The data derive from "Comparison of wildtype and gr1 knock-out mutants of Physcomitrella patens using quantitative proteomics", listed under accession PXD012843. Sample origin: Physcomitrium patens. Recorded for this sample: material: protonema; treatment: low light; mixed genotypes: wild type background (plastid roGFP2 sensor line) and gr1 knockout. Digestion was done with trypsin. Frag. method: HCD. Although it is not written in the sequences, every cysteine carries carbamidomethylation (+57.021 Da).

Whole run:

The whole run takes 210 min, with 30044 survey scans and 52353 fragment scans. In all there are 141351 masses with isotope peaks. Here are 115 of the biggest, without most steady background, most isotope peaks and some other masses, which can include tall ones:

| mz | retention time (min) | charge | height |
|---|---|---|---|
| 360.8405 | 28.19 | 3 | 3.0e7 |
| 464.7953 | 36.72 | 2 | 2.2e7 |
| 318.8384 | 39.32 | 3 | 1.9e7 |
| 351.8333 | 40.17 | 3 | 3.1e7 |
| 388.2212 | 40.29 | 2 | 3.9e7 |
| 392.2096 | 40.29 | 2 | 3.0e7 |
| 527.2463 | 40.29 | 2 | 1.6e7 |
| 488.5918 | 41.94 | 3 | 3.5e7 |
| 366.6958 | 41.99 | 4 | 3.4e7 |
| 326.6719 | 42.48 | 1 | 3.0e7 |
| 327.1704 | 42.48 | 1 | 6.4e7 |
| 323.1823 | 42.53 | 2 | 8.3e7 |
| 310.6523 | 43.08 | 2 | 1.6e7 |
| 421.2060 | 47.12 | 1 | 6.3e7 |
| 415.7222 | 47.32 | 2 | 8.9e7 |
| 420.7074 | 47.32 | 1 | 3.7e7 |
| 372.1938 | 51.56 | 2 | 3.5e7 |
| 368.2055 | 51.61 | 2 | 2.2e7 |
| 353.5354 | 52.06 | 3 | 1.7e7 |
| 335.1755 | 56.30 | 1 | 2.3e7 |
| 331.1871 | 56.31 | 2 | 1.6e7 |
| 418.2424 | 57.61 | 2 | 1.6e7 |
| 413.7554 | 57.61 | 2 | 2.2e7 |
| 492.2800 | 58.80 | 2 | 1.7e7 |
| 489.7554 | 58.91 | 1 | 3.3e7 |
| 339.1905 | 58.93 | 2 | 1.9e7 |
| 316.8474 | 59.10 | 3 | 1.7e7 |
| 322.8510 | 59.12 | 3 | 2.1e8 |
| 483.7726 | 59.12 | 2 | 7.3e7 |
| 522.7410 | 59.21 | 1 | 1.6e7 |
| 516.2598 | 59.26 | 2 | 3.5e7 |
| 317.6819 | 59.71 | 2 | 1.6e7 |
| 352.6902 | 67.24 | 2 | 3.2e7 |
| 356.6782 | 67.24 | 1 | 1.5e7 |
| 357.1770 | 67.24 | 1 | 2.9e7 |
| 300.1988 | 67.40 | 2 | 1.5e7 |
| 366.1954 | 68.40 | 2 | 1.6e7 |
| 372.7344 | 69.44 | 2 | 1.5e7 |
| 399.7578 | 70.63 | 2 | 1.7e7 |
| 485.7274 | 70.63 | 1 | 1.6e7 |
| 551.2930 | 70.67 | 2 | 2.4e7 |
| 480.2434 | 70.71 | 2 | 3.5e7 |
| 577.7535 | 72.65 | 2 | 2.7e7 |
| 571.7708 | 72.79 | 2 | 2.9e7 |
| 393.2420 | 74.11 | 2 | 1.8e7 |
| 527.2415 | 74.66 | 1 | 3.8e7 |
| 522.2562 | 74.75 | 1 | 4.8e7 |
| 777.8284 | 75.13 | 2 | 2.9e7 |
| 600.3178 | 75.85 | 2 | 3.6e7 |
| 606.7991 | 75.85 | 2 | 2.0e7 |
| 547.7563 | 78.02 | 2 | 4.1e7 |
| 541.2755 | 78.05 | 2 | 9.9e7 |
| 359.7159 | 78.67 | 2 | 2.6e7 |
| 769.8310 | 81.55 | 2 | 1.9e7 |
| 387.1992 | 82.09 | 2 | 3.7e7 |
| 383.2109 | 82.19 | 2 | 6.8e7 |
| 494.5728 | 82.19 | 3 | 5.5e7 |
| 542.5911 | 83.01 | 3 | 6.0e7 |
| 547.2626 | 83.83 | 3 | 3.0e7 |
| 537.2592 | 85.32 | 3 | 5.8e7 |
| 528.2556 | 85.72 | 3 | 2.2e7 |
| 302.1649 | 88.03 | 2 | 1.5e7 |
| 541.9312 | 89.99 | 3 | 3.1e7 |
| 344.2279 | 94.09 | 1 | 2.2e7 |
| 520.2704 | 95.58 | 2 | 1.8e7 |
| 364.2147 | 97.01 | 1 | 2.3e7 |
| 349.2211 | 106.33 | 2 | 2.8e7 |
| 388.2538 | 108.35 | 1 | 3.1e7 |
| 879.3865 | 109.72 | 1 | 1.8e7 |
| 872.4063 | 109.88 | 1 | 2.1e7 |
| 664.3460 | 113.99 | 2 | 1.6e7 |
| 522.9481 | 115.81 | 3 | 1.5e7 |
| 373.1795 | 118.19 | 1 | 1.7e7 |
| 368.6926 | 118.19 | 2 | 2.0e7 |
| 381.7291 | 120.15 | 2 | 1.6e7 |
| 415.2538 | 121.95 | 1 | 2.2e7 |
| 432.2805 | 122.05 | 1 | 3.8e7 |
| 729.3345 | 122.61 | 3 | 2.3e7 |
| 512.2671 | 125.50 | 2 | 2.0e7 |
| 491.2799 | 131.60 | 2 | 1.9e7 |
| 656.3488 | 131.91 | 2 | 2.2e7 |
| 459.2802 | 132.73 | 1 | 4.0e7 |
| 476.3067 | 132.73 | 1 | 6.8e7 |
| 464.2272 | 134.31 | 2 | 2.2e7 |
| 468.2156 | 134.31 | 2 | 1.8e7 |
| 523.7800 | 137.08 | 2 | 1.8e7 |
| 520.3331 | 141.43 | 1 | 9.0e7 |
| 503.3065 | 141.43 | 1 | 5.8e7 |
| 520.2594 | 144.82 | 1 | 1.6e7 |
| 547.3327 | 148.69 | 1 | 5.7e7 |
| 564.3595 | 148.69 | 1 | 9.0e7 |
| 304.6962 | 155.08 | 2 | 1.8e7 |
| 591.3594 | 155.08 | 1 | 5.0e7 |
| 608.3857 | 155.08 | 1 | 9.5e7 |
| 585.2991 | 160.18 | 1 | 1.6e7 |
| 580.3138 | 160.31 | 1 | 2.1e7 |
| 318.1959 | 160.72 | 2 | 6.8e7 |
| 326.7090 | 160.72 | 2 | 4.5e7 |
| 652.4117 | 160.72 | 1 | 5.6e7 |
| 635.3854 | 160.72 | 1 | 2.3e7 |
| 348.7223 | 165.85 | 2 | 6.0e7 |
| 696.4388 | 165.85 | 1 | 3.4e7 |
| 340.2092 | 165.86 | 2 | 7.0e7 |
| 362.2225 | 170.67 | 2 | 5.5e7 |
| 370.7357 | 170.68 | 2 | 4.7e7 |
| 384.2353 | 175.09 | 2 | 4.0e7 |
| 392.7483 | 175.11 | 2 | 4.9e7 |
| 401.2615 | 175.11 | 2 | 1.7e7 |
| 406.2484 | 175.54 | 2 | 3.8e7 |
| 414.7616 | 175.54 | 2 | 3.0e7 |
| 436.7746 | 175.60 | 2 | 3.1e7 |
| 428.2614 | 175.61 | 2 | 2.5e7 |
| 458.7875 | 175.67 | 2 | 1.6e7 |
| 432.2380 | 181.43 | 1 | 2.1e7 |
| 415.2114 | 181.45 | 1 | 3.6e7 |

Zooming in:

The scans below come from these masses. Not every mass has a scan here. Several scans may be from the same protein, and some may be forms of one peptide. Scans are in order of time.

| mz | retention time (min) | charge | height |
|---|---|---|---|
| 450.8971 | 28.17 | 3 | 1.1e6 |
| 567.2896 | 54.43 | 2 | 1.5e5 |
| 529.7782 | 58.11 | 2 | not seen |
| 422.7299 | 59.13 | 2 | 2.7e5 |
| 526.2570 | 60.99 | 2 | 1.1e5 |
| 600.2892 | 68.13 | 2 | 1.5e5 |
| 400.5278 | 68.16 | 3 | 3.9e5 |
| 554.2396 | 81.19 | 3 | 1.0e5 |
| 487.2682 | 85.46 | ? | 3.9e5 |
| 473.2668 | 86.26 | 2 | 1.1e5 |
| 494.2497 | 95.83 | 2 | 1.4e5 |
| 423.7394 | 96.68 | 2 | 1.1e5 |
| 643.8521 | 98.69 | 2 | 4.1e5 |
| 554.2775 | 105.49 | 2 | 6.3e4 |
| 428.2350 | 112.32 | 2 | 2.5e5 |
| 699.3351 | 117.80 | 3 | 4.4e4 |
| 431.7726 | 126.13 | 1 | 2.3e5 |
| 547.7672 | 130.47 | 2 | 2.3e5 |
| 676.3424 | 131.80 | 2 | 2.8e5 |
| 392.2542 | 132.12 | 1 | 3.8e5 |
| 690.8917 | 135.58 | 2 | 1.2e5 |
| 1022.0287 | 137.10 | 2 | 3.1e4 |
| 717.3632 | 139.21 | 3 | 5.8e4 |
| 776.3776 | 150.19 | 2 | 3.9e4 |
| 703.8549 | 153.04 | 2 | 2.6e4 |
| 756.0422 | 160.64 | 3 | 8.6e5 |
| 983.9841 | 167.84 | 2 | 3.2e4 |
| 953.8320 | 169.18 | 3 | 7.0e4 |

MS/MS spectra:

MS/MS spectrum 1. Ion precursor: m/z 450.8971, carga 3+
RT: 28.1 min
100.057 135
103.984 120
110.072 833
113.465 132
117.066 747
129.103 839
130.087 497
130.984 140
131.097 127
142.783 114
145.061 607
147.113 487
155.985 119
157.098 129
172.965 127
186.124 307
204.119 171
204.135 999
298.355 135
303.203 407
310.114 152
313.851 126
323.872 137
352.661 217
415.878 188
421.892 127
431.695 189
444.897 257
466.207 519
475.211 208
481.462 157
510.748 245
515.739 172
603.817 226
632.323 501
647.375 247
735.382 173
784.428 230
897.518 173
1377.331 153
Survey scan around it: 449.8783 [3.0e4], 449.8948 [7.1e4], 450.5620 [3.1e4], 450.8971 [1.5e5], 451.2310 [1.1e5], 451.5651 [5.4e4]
Interpreted peaks: no assignments
Best candidate: unassigned

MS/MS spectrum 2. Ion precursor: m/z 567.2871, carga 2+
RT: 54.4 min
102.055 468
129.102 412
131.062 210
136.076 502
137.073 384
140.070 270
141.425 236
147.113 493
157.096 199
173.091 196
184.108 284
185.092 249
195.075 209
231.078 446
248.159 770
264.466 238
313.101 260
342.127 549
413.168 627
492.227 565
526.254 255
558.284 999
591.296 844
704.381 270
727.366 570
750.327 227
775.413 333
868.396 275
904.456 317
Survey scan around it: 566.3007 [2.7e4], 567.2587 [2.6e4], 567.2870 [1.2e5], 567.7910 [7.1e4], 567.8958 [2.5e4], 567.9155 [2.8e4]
Interpreted peaks:
m/z 147.113: y1
m/z 248.159: y2
m/z 492.227: y4
m/z 591.296: y5
m/z 704.381: y6
m/z 775.413: y7
m/z 904.456: y8
m/z 129.102: y1-H2O
m/z 342.127: b3-NH3
m/z 413.168: b4-NH3
m/z 868.396: b8-H2O
m/z 558.284: parent-H2O++
m/z 102.055: immonium E
Best candidate: QTEAIVDETK - 99%
Source protein: Tr-type G domain-containing protein (LOC112278346, A0A2K1IAA5)

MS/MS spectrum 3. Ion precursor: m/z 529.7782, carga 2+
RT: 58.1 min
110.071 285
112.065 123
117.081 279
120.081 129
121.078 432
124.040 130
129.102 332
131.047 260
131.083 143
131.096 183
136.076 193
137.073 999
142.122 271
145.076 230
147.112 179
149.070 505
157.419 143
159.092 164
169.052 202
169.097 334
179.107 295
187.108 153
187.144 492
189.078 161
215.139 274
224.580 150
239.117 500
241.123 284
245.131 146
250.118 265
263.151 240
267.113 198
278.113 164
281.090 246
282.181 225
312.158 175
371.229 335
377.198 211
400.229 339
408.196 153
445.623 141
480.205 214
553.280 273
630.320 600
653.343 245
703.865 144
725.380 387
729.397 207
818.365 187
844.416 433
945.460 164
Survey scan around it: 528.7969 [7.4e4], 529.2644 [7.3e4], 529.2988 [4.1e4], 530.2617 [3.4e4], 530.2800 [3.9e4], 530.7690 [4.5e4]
Interpreted peaks:
m/z 400.229: y4
m/z 630.320: y6
m/z 844.416: y8
m/z 945.460: y9
m/z 215.139: b2
m/z 312.158: b3-H2O
m/z 187.144: a2
Best candidate: LTDVTEGPAR - 99%
Source protein: Uncharacterized protein (LOC112291871, A0A2K1JID4)

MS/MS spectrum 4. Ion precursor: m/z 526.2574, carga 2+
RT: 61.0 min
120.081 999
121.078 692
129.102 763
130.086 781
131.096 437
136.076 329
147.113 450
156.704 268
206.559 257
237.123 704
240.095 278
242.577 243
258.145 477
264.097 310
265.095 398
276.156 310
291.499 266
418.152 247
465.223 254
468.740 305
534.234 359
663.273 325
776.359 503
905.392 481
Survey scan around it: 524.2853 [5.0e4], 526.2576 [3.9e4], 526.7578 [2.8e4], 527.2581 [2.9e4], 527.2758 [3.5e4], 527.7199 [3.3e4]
Interpreted peaks:
m/z 147.113: y1
m/z 276.156: y2
m/z 468.740: y7++
m/z 534.234: b4
m/z 663.273: b5
m/z 776.359: b6
m/z 905.392: b7
m/z 129.102: y1-H2O
m/z 130.086: y1-NH3
m/z 258.145: y2-H2O
m/z 120.081: immonium F
Best candidate: DRFDEIEK - 99%
Source protein: Tr-type G domain-containing protein (LOC112278346, A0A2K1IAA5)

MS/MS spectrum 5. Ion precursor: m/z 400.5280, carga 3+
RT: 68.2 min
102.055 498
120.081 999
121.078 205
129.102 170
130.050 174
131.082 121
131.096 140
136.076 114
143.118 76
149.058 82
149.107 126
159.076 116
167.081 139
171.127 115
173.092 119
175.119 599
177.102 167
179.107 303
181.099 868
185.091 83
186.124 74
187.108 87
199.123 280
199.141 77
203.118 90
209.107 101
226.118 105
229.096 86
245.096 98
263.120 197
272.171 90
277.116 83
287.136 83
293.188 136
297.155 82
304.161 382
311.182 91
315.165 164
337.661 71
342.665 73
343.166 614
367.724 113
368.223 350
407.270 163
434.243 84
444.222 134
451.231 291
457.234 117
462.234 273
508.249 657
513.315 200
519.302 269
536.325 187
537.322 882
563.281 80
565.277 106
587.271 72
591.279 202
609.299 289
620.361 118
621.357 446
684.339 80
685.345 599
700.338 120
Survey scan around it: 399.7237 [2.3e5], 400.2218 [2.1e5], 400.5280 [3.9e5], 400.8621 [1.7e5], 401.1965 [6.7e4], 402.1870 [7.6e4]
Interpreted peaks:
m/z 175.119: y1
m/z 304.161: y2
m/z 451.231: y3
m/z 226.118: y3++
m/z 508.249: y4
m/z 609.299: y5
m/z 186.124: b2
m/z 315.165: b3
m/z 462.234: b4
m/z 591.279: b5
m/z 287.136: y2-NH3
m/z 297.155: b3-H2O
m/z 444.222: b4-H2O
m/z 337.661: b6-H2O++
m/z 434.243: a4
m/z 563.281: a5
m/z 102.055: immonium E
m/z 120.081: immonium F
Best candidate: KGEFETGFER - 99%
Source protein: Tr-type G domain-containing protein (LOC112278346, A0A2K1IAA5)

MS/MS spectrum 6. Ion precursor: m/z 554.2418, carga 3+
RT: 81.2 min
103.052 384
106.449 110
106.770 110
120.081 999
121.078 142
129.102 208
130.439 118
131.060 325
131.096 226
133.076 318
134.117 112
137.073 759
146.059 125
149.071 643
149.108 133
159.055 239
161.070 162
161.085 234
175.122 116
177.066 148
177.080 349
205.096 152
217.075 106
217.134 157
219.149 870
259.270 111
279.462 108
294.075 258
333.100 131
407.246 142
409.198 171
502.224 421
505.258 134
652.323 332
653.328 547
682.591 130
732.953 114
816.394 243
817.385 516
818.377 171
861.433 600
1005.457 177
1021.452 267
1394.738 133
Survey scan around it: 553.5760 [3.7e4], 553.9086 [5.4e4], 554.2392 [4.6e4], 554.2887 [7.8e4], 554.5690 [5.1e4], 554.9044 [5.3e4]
Interpreted peaks: no assignments
Best candidate: not identified

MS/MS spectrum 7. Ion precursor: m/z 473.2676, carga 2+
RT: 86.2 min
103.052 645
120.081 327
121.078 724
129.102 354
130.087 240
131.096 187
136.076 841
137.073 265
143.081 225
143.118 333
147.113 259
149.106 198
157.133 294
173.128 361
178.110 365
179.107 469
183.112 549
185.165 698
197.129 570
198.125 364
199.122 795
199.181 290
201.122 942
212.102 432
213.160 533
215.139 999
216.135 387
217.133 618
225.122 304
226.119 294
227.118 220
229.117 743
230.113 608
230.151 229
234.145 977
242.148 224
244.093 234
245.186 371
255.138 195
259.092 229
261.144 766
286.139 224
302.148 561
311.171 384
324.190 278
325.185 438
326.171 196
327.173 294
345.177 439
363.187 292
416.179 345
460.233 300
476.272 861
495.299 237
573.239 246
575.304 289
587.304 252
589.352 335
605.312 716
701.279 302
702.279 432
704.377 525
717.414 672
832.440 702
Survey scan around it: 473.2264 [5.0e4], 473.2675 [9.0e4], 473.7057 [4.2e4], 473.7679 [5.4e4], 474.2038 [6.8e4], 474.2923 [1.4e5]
Interpreted peaks:
m/z 147.113: y1
m/z 234.145: y2
m/z 363.187: y3
m/z 476.272: y4
m/z 589.352: y5
m/z 717.414: y7
m/z 832.440: y8
m/z 229.117: b2
m/z 286.139: b3
m/z 129.102: y1-H2O
m/z 130.087: y1-NH3
m/z 216.135: y2-H2O
m/z 345.177: y3-H2O
m/z 201.122: a2
m/z 242.148: GAI internal
m/z 244.093: DGA internal
Best candidate: LDGAILESK - 99%
Source protein: Uncharacterized protein (LOC112291871, A0A2K1JID4)

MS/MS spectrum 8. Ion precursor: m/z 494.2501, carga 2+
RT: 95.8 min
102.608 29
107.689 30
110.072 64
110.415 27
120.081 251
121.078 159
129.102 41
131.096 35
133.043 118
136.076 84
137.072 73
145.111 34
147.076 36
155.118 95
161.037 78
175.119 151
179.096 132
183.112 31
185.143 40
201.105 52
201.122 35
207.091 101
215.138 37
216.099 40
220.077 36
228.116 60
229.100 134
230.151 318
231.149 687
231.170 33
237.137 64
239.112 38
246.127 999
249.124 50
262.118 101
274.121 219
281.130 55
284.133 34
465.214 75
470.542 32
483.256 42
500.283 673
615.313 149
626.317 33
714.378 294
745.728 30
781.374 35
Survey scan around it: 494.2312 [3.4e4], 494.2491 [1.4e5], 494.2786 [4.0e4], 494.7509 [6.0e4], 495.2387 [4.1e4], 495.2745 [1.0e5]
Interpreted peaks:
m/z 175.119: y1
m/z 500.283: y4
m/z 615.313: y5
m/z 714.378: y6
m/z 274.121: b2
m/z 483.256: y4-NH3
m/z 133.043: a1
m/z 246.127: a2
Best candidate: CIVDPIDR - 98%
Source protein: Uncharacterized protein (LOC112287700, A0A7I4EYT0)

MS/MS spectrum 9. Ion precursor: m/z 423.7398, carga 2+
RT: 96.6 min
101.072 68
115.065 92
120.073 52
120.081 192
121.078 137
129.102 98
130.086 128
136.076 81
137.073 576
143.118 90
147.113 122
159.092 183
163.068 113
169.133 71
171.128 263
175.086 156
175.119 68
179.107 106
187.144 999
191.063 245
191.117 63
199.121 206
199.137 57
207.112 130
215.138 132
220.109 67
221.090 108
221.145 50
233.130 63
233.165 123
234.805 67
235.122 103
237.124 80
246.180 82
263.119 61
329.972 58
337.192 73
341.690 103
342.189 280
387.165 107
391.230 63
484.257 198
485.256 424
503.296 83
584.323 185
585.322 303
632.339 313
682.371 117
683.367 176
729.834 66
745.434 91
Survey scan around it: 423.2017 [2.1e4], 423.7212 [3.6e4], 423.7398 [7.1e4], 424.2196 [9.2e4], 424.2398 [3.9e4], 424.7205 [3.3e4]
Interpreted peaks:
m/z 147.113: y1
m/z 246.180: y2
m/z 503.296: y4
m/z 632.339: y5
m/z 215.138: b2
m/z 129.102: y1-H2O
m/z 130.086: y1-NH3
m/z 187.144: a2
m/z 387.165: EAW internal
m/z 159.092: immonium W
Best candidate: TLEAWVK - 85%; or TIAWLDK - 10%
The fragments do not clearly separate these candidates.
Source protein: Small ribosomal subunit protein uS9c (LOC112289224, A0A2K1JP42)

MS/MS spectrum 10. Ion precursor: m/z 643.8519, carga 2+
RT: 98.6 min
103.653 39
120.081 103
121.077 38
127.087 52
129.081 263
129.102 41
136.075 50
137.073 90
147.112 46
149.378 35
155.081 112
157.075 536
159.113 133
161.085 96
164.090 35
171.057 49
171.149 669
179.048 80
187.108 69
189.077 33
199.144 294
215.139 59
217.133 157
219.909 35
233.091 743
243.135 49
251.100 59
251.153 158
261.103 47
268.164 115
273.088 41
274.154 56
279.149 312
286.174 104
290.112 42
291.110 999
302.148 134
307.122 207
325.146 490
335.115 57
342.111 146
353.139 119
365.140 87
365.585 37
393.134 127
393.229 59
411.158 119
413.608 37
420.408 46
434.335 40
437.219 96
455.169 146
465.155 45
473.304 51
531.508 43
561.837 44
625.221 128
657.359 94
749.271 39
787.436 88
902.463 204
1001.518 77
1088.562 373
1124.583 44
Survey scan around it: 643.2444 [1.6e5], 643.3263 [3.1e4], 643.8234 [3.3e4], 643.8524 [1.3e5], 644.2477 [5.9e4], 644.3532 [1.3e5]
Interpreted peaks:
m/z 147.112: y1
m/z 473.304: y4
m/z 787.436: y7
m/z 902.463: y8
m/z 1001.518: y9
m/z 1088.562: y10
m/z 199.144: b2
m/z 286.174: b3
m/z 129.102: y1-H2O
m/z 268.164: b3-H2O
m/z 171.149: a2
Best candidate: VVSVDANENVLK - 99%
Source protein: Uncharacterized protein (LOC112287700, A0A7I4EYT0)

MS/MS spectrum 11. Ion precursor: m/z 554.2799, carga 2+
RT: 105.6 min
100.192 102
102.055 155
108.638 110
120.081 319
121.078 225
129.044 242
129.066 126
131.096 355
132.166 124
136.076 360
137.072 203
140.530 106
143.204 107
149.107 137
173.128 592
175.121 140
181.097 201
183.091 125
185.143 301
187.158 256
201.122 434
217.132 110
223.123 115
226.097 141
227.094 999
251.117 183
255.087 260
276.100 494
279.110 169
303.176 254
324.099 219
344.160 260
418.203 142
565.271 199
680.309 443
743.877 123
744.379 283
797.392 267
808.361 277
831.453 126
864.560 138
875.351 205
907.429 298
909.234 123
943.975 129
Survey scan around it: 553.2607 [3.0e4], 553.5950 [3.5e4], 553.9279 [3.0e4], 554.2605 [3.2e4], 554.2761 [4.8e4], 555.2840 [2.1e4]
Interpreted peaks:
m/z 175.121: y1
m/z 303.176: y3
m/z 418.203: y4
m/z 565.271: y5
m/z 680.309: y6
m/z 808.361: y7
m/z 907.429: y8
m/z 201.122: b2
m/z 173.128: a2
m/z 120.081: immonium F
Best candidate: SIVQDFDAGR - 90%
Source protein: Cytochrome P450 (LOC112293799, A0A2K1J9I0)

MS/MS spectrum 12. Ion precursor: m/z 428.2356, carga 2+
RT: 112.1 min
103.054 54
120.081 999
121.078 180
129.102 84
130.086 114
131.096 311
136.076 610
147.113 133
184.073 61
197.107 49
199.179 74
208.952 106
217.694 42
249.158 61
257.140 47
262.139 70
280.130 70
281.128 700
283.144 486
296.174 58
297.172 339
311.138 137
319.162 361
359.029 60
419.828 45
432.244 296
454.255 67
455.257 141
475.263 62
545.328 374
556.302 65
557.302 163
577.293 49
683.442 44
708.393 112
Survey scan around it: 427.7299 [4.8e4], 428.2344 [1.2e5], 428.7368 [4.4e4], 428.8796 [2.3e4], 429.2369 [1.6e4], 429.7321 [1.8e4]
Interpreted peaks:
m/z 147.113: y1
m/z 262.139: y2
m/z 319.162: y3
m/z 432.244: y4
m/z 545.328: y5
m/z 708.393: y6
m/z 311.138: b2
m/z 129.102: y1-H2O
m/z 130.086: y1-NH3
m/z 283.144: a2
m/z 120.081: immonium F
m/z 136.076: immonium Y
Best candidate: FYIIGDK - 99%
Source protein: Uncharacterized protein (LOC112287700, A0A7I4EYT0)

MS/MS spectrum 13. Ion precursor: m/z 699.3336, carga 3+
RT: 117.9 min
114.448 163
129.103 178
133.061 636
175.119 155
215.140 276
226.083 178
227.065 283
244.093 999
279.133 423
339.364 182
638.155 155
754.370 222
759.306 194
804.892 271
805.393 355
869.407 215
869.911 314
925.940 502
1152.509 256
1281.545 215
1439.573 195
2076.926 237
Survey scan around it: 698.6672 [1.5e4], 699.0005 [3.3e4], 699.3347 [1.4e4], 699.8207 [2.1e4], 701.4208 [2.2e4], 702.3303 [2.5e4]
Interpreted peaks:
m/z 175.119: y1
m/z 1152.509: y10
m/z 1281.545: y11
m/z 754.370: y13++
m/z 804.892: y14++
m/z 869.407: y15++
m/z 925.940: y16++
m/z 244.093: b2
m/z 226.083: b2-H2O
m/z 227.065: b2-NH3
m/z 215.140: TL internal
m/z 805.393: y14++ isotope
m/z 869.911: y15++ isotope
Best candidate: DQLETLIESDKESSQSER as its M+2 isotope - 90%
Source protein: Uncharacterized protein (LOC112291871, A0A2K1JID4)

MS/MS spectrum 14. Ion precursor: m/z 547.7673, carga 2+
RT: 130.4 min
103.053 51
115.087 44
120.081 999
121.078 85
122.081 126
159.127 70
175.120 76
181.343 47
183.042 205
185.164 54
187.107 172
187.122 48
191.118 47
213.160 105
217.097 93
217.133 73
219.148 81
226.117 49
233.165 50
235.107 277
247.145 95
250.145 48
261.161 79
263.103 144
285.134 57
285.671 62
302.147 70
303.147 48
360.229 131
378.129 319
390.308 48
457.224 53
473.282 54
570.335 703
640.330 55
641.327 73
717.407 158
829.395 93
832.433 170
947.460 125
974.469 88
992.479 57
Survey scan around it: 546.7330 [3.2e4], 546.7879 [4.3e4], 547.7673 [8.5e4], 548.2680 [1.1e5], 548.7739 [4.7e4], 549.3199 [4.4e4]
Interpreted peaks:
m/z 175.120: y1
m/z 473.282: y4
m/z 570.335: y5
m/z 285.671: y5++
m/z 717.407: y6
m/z 832.433: y7
m/z 947.460: y8
m/z 263.103: b2
m/z 378.129: b3
m/z 235.107: a2
m/z 226.117: PQ internal
m/z 120.081: immonium F
Best candidate: FDDFPQLGR - 99%
Source protein: Tr-type G domain-containing protein (LOC112278346, A0A2K1IAA5)

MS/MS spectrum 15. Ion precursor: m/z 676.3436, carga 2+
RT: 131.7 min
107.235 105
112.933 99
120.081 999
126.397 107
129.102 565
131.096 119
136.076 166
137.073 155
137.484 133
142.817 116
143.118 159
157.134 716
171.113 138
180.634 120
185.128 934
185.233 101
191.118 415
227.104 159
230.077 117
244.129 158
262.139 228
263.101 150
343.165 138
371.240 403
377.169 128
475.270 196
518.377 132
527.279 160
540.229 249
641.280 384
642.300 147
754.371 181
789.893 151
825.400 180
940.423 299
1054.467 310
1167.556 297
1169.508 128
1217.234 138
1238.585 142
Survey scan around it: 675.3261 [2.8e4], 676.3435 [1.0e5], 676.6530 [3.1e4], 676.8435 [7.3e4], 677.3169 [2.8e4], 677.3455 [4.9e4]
Interpreted peaks:
m/z 262.139: y2
m/z 377.169: y3
m/z 540.229: y4
m/z 641.280: y5
m/z 754.371: y6
m/z 825.400: y7
m/z 940.423: y8
m/z 1054.467: y9
m/z 1167.556: y10
m/z 1238.585: y11
m/z 185.128: b2
m/z 527.279: b5
m/z 244.129: y2-H2O
m/z 157.134: a2
m/z 230.077: ND internal
m/z 136.076: immonium Y
Best candidate: LALNDALTYDKD - 99%
Source protein: Plant heme peroxidase family profile domain-containing protein (LOC112273502, A0A2K1L8N1)

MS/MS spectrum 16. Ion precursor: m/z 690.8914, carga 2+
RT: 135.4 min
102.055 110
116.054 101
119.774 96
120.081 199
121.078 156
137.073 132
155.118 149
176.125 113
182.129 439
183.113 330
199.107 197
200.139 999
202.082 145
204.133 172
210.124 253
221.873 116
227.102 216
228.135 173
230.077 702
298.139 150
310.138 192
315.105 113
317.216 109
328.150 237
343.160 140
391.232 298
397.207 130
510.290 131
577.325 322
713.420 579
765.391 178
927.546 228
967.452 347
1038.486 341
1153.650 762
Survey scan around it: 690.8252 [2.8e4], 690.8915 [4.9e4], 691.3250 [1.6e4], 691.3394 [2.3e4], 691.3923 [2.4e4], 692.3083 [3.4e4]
Interpreted peaks:
m/z 204.133: y2
m/z 317.216: y3
m/z 713.420: y7
m/z 927.546: y9
m/z 1153.650: y11
m/z 577.325: y11++
m/z 228.135: b2
m/z 210.124: b2-H2O
m/z 200.139: a2
m/z 298.139: PAE internal
m/z 310.138: PET-H2O internal
m/z 328.150: PET internal
m/z 397.207: PAEV internal
m/z 510.290: PAEVL internal
m/z 102.055: immonium E
Best candidate: QVPETLPAEVLGK - 85%; or anything else - 15%
Source protein: NAD(P)H dehydrogenase (quinone) (LOC112280527, A9S819)

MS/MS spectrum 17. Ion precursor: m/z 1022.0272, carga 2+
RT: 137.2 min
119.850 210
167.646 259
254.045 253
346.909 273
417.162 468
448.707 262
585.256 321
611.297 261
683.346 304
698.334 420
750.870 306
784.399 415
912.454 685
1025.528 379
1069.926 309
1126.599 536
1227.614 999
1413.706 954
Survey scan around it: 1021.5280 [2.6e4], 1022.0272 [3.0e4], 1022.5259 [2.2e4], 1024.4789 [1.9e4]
Interpreted peaks:
m/z 683.346: y6
m/z 784.399: y7
m/z 912.454: y8
m/z 1025.528: y9
m/z 1126.599: y10
m/z 1227.614: y11
m/z 1413.706: y13
m/z 417.162: b4
m/z 611.297: b6-H2O
m/z 698.334: b7-H2O
Best candidate: ATDEIVSVTTIQTPNPAER as its M+1 isotope - 90%
Source protein: Uncharacterized protein (LOC112287700, A0A7I4EYT0)

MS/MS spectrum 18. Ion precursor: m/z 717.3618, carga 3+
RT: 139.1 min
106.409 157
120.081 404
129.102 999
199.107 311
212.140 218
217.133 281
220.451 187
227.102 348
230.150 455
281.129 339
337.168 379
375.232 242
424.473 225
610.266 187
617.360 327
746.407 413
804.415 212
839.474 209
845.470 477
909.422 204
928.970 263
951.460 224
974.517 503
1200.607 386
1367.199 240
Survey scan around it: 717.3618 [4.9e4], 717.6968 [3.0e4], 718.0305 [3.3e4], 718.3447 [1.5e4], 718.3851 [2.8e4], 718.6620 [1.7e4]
Interpreted peaks:
m/z 375.232: y3
m/z 617.360: y5
m/z 746.407: y6
m/z 845.470: y7
m/z 974.517: y8
m/z 1200.607: y10
m/z 230.150: b2
m/z 212.140: b2-H2O
m/z 199.107: PT internal
m/z 227.102: PE internal
m/z 120.081: immonium F
Best candidate: TKPTVEFM[+15.9949]PEEVEELTVR - 90%
Source protein: malate dehydrogenase (LOC112294408, A0A2K1J2Y5)

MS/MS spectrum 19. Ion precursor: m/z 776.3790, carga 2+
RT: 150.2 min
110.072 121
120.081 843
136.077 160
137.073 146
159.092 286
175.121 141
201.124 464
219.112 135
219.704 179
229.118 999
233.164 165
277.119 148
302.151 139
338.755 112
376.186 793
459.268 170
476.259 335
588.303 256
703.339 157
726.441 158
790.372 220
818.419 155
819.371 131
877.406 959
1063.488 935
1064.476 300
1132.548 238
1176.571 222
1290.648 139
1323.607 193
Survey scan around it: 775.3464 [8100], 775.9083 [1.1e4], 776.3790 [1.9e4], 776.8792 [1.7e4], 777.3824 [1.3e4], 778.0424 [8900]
Interpreted peaks:
m/z 175.121: y1
m/z 459.268: y4
m/z 588.303: y5
m/z 703.339: y6
m/z 790.372: y7
m/z 877.406: y8
m/z 1063.488: y9
m/z 1176.571: y10
m/z 1323.607: y11
m/z 229.118: b2
m/z 376.186: b3
m/z 201.124: a2
m/z 277.119: EF internal
m/z 120.081: immonium F
m/z 159.092: immonium W
Best candidate: VEFLWSSDEINGR - 99%
Source protein: tyrosine--tRNA ligase (LOC112283512, A9RKG5)

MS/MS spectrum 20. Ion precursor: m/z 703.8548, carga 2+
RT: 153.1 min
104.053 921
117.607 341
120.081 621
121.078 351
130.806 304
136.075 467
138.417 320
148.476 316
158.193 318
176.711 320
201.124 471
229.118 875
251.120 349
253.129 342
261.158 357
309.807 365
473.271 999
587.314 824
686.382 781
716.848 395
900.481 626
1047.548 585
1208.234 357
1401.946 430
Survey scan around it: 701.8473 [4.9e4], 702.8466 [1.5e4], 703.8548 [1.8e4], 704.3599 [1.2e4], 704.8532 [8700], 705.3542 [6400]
Interpreted peaks:
m/z 473.271: y5
m/z 587.314: y6
m/z 686.382: y7
m/z 900.481: y9
m/z 1047.548: y10
m/z 229.118: b2
m/z 201.124: a2
m/z 104.053: immonium M
m/z 120.081: immonium F
Best candidate: LDMFDVVNPATGK - 99%
Source protein: Aldehyde dehydrogenase domain-containing protein (LOC112276902, A0A2K1IFB9)

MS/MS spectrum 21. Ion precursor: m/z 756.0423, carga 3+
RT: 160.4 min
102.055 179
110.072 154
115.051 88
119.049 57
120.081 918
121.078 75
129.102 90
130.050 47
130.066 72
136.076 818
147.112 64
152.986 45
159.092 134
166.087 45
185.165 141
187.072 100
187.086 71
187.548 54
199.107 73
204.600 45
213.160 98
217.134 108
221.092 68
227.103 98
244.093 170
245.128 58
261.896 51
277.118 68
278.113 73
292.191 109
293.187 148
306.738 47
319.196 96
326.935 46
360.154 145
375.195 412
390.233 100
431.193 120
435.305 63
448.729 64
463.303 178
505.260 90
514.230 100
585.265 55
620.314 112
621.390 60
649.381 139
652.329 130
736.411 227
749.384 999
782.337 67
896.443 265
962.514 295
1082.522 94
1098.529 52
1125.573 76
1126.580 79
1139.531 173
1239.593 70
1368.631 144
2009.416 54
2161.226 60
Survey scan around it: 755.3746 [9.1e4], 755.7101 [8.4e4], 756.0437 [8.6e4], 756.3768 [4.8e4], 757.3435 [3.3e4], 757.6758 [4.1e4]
Interpreted peaks:
m/z 147.112: y1
m/z 652.329: y5
m/z 749.384: y6
m/z 375.195: y6++
m/z 896.443: y7
m/z 448.729: y7++
m/z 213.160: b2
m/z 129.102: y1-H2O
m/z 130.066: y2-NH3++
m/z 185.165: a2
m/z 217.134: FP-CO internal
m/z 244.093: NE internal
m/z 245.128: FP internal
m/z 277.118: EF internal
m/z 278.113: NY internal
m/z 102.055: immonium E
m/z 110.072: immonium H
m/z 120.081: immonium F
m/z 136.076: immonium Y
Best candidate: VLKNNYHQNEEFPQTFEK as its M+1 isotope - 75%; or anything else - 25%
Source protein: Serine-threonine/tyrosine-protein kinase catalytic domain-containing protein (PHYPA_018458, A0A2K1JHM3), if the peptide is right

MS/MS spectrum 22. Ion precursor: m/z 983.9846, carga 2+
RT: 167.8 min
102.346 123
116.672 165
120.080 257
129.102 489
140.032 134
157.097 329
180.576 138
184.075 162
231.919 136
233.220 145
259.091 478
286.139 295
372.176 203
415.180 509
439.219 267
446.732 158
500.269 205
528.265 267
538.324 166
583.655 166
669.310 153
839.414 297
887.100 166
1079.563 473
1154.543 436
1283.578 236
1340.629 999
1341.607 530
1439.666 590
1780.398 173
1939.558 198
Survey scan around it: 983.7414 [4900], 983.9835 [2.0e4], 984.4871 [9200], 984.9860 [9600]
Interpreted peaks:
m/z 439.219: y3
m/z 669.310: y5
m/z 839.414: y7
m/z 1154.543: y10
m/z 1283.578: y11
m/z 1340.629: y12
m/z 1439.666: y13
m/z 157.097: b2
m/z 286.139: b3
m/z 415.180: b4
m/z 528.265: b5
m/z 129.102: a2
m/z 500.269: a5
m/z 259.091: EE internal
m/z 372.176: EEI internal
Best candidate: GVEEIVGEDLSGLTEYEK - 99%
Source protein: malate dehydrogenase (LOC112294408, A0A2K1J2Y5)

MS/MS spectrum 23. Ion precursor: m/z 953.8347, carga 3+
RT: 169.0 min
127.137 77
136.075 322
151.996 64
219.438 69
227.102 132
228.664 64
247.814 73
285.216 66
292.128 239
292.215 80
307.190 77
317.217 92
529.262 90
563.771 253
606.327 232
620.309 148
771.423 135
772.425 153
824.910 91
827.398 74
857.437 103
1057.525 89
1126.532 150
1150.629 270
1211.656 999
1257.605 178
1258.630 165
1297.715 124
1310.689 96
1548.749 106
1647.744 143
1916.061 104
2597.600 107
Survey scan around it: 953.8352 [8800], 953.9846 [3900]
Interpreted peaks:
m/z 317.217: y3
m/z 771.423: y7
m/z 1211.656: y11
m/z 606.327: y11++
m/z 857.437: b9
m/z 1057.525: b11
m/z 529.262: b11++
m/z 1548.749: b15
m/z 1126.532: b12-H2O
m/z 563.771: b12-H2O++
m/z 620.309: b13-H2O++
m/z 227.102: PE internal
m/z 292.128: YQ internal
m/z 136.075: immonium Y
m/z 772.425: y7 isotope
Best candidate: KGAESVEGVEASLYQVPETLPEEVLGK as its M+1 isotope - 60%; or anything else - 40%
Source protein: a variant or close relative of NAD(P)H dehydrogenase (quinone) (LOC112280527, A9S819), if the peptide is right

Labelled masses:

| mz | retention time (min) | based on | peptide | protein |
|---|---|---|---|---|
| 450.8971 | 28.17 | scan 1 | not assigned | - |
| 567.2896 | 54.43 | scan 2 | QTEAIVDETK | Tr-type G domain-containing protein (A0A2K1IAA5) |
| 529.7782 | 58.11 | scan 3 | LTDVTEGPAR | Uncharacterized protein (A0A2K1JID4) |
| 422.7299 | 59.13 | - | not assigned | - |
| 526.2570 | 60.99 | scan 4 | DRFDEIEK | Tr-type G domain-containing protein (A0A2K1IAA5) |
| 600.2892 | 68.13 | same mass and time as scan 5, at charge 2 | KGEFETGFER | Tr-type G domain-containing protein (A0A2K1IAA5) |
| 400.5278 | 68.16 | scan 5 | KGEFETGFER | Tr-type G domain-containing protein (A0A2K1IAA5) |
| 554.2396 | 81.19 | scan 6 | not assigned | - |
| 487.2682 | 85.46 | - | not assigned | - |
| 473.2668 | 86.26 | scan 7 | LDGAILESK | Uncharacterized protein (A0A2K1JID4) |
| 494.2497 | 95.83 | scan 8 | CIVDPIDR | Uncharacterized protein (A0A7I4EYT0) |
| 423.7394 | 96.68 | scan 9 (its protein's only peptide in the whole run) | TLEAWVK | Small ribosomal subunit protein uS9c (A0A2K1JP42) (rests on one peptide) |
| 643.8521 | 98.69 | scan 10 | VVSVDANENVLK | Uncharacterized protein (A0A7I4EYT0) |
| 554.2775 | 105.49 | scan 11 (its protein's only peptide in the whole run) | SIVQDFDAGR | Cytochrome P450 (A0A2K1J9I0) (rests on one peptide) |
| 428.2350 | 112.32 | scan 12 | FYIIGDK | Uncharacterized protein (A0A7I4EYT0) |
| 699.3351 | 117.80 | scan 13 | DQLETLIESDKESSQSER as its M+2 isotope | Uncharacterized protein (A0A2K1JID4) |
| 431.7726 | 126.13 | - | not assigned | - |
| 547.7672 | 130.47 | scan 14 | FDDFPQLGR | Tr-type G domain-containing protein (A0A2K1IAA5) |
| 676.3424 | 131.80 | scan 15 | LALNDALTYDKD | Plant heme peroxidase family profile domain-containing protein (A0A2K1L8N1) |
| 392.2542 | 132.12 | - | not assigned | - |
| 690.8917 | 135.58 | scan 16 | QVPETLPAEVLGK | NAD(P)H dehydrogenase (quinone) (A9S819) |
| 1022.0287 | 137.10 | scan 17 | ATDEIVSVTTIQTPNPAER as its M+1 isotope | Uncharacterized protein (A0A7I4EYT0) |
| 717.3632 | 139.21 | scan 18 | TKPTVEFM[+15.9949]PEEVEELTVR | malate dehydrogenase (A0A2K1J2Y5) |
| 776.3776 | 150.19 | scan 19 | VEFLWSSDEINGR | tyrosine--tRNA ligase (A9RKG5) |
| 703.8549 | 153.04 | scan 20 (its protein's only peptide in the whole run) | LDMFDVVNPATGK | Aldehyde dehydrogenase domain-containing protein (A0A2K1IFB9) (rests on one peptide) |
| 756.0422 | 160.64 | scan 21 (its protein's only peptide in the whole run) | VLKNNYHQNEEFPQTFEK as its M+1 isotope (uncertain) | Serine-threonine/tyrosine-protein kinase catalytic domain-containing protein (A0A2K1JHM3), if the peptide is right (rests on one peptide) |
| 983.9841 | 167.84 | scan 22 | GVEEIVGEDLSGLTEYEK | malate dehydrogenase (A0A2K1J2Y5) |
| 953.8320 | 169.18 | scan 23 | KGAESVEGVEASLYQVPETLPEEVLGK as its M+1 isotope (uncertain) | a variant or close relative of NAD(P)H dehydrogenase (quinone) (A9S819), if the peptide is right |

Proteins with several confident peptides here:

- Scans 2, 4, 5 and 14: 4 peptides of Tr-type G domain-containing protein (LOC112278346, A0A2K1IAA5). These scans cover residues 94-103, 255-264, 300-307 and 541-549 of its 576 residues.
- Scans 3, 7 and 13: 3 peptides of Uncharacterized protein (LOC112291871, A0A2K1JID4). These scans cover residues 447-455, 621-630 and 673-690 of its 780 residues.
- Scans 8, 10, 12 and 17: 4 peptides of Uncharacterized protein (LOC112287700, A0A7I4EYT0). These scans cover residues 90-101, 227-245, 266-273 and 376-382 of its 512 residues.
- Scans 18 and 22: 2 peptides of malate dehydrogenase (LOC112294408, A0A2K1J2Y5). These scans cover residues 287-304 and 373-390 of its 418 residues.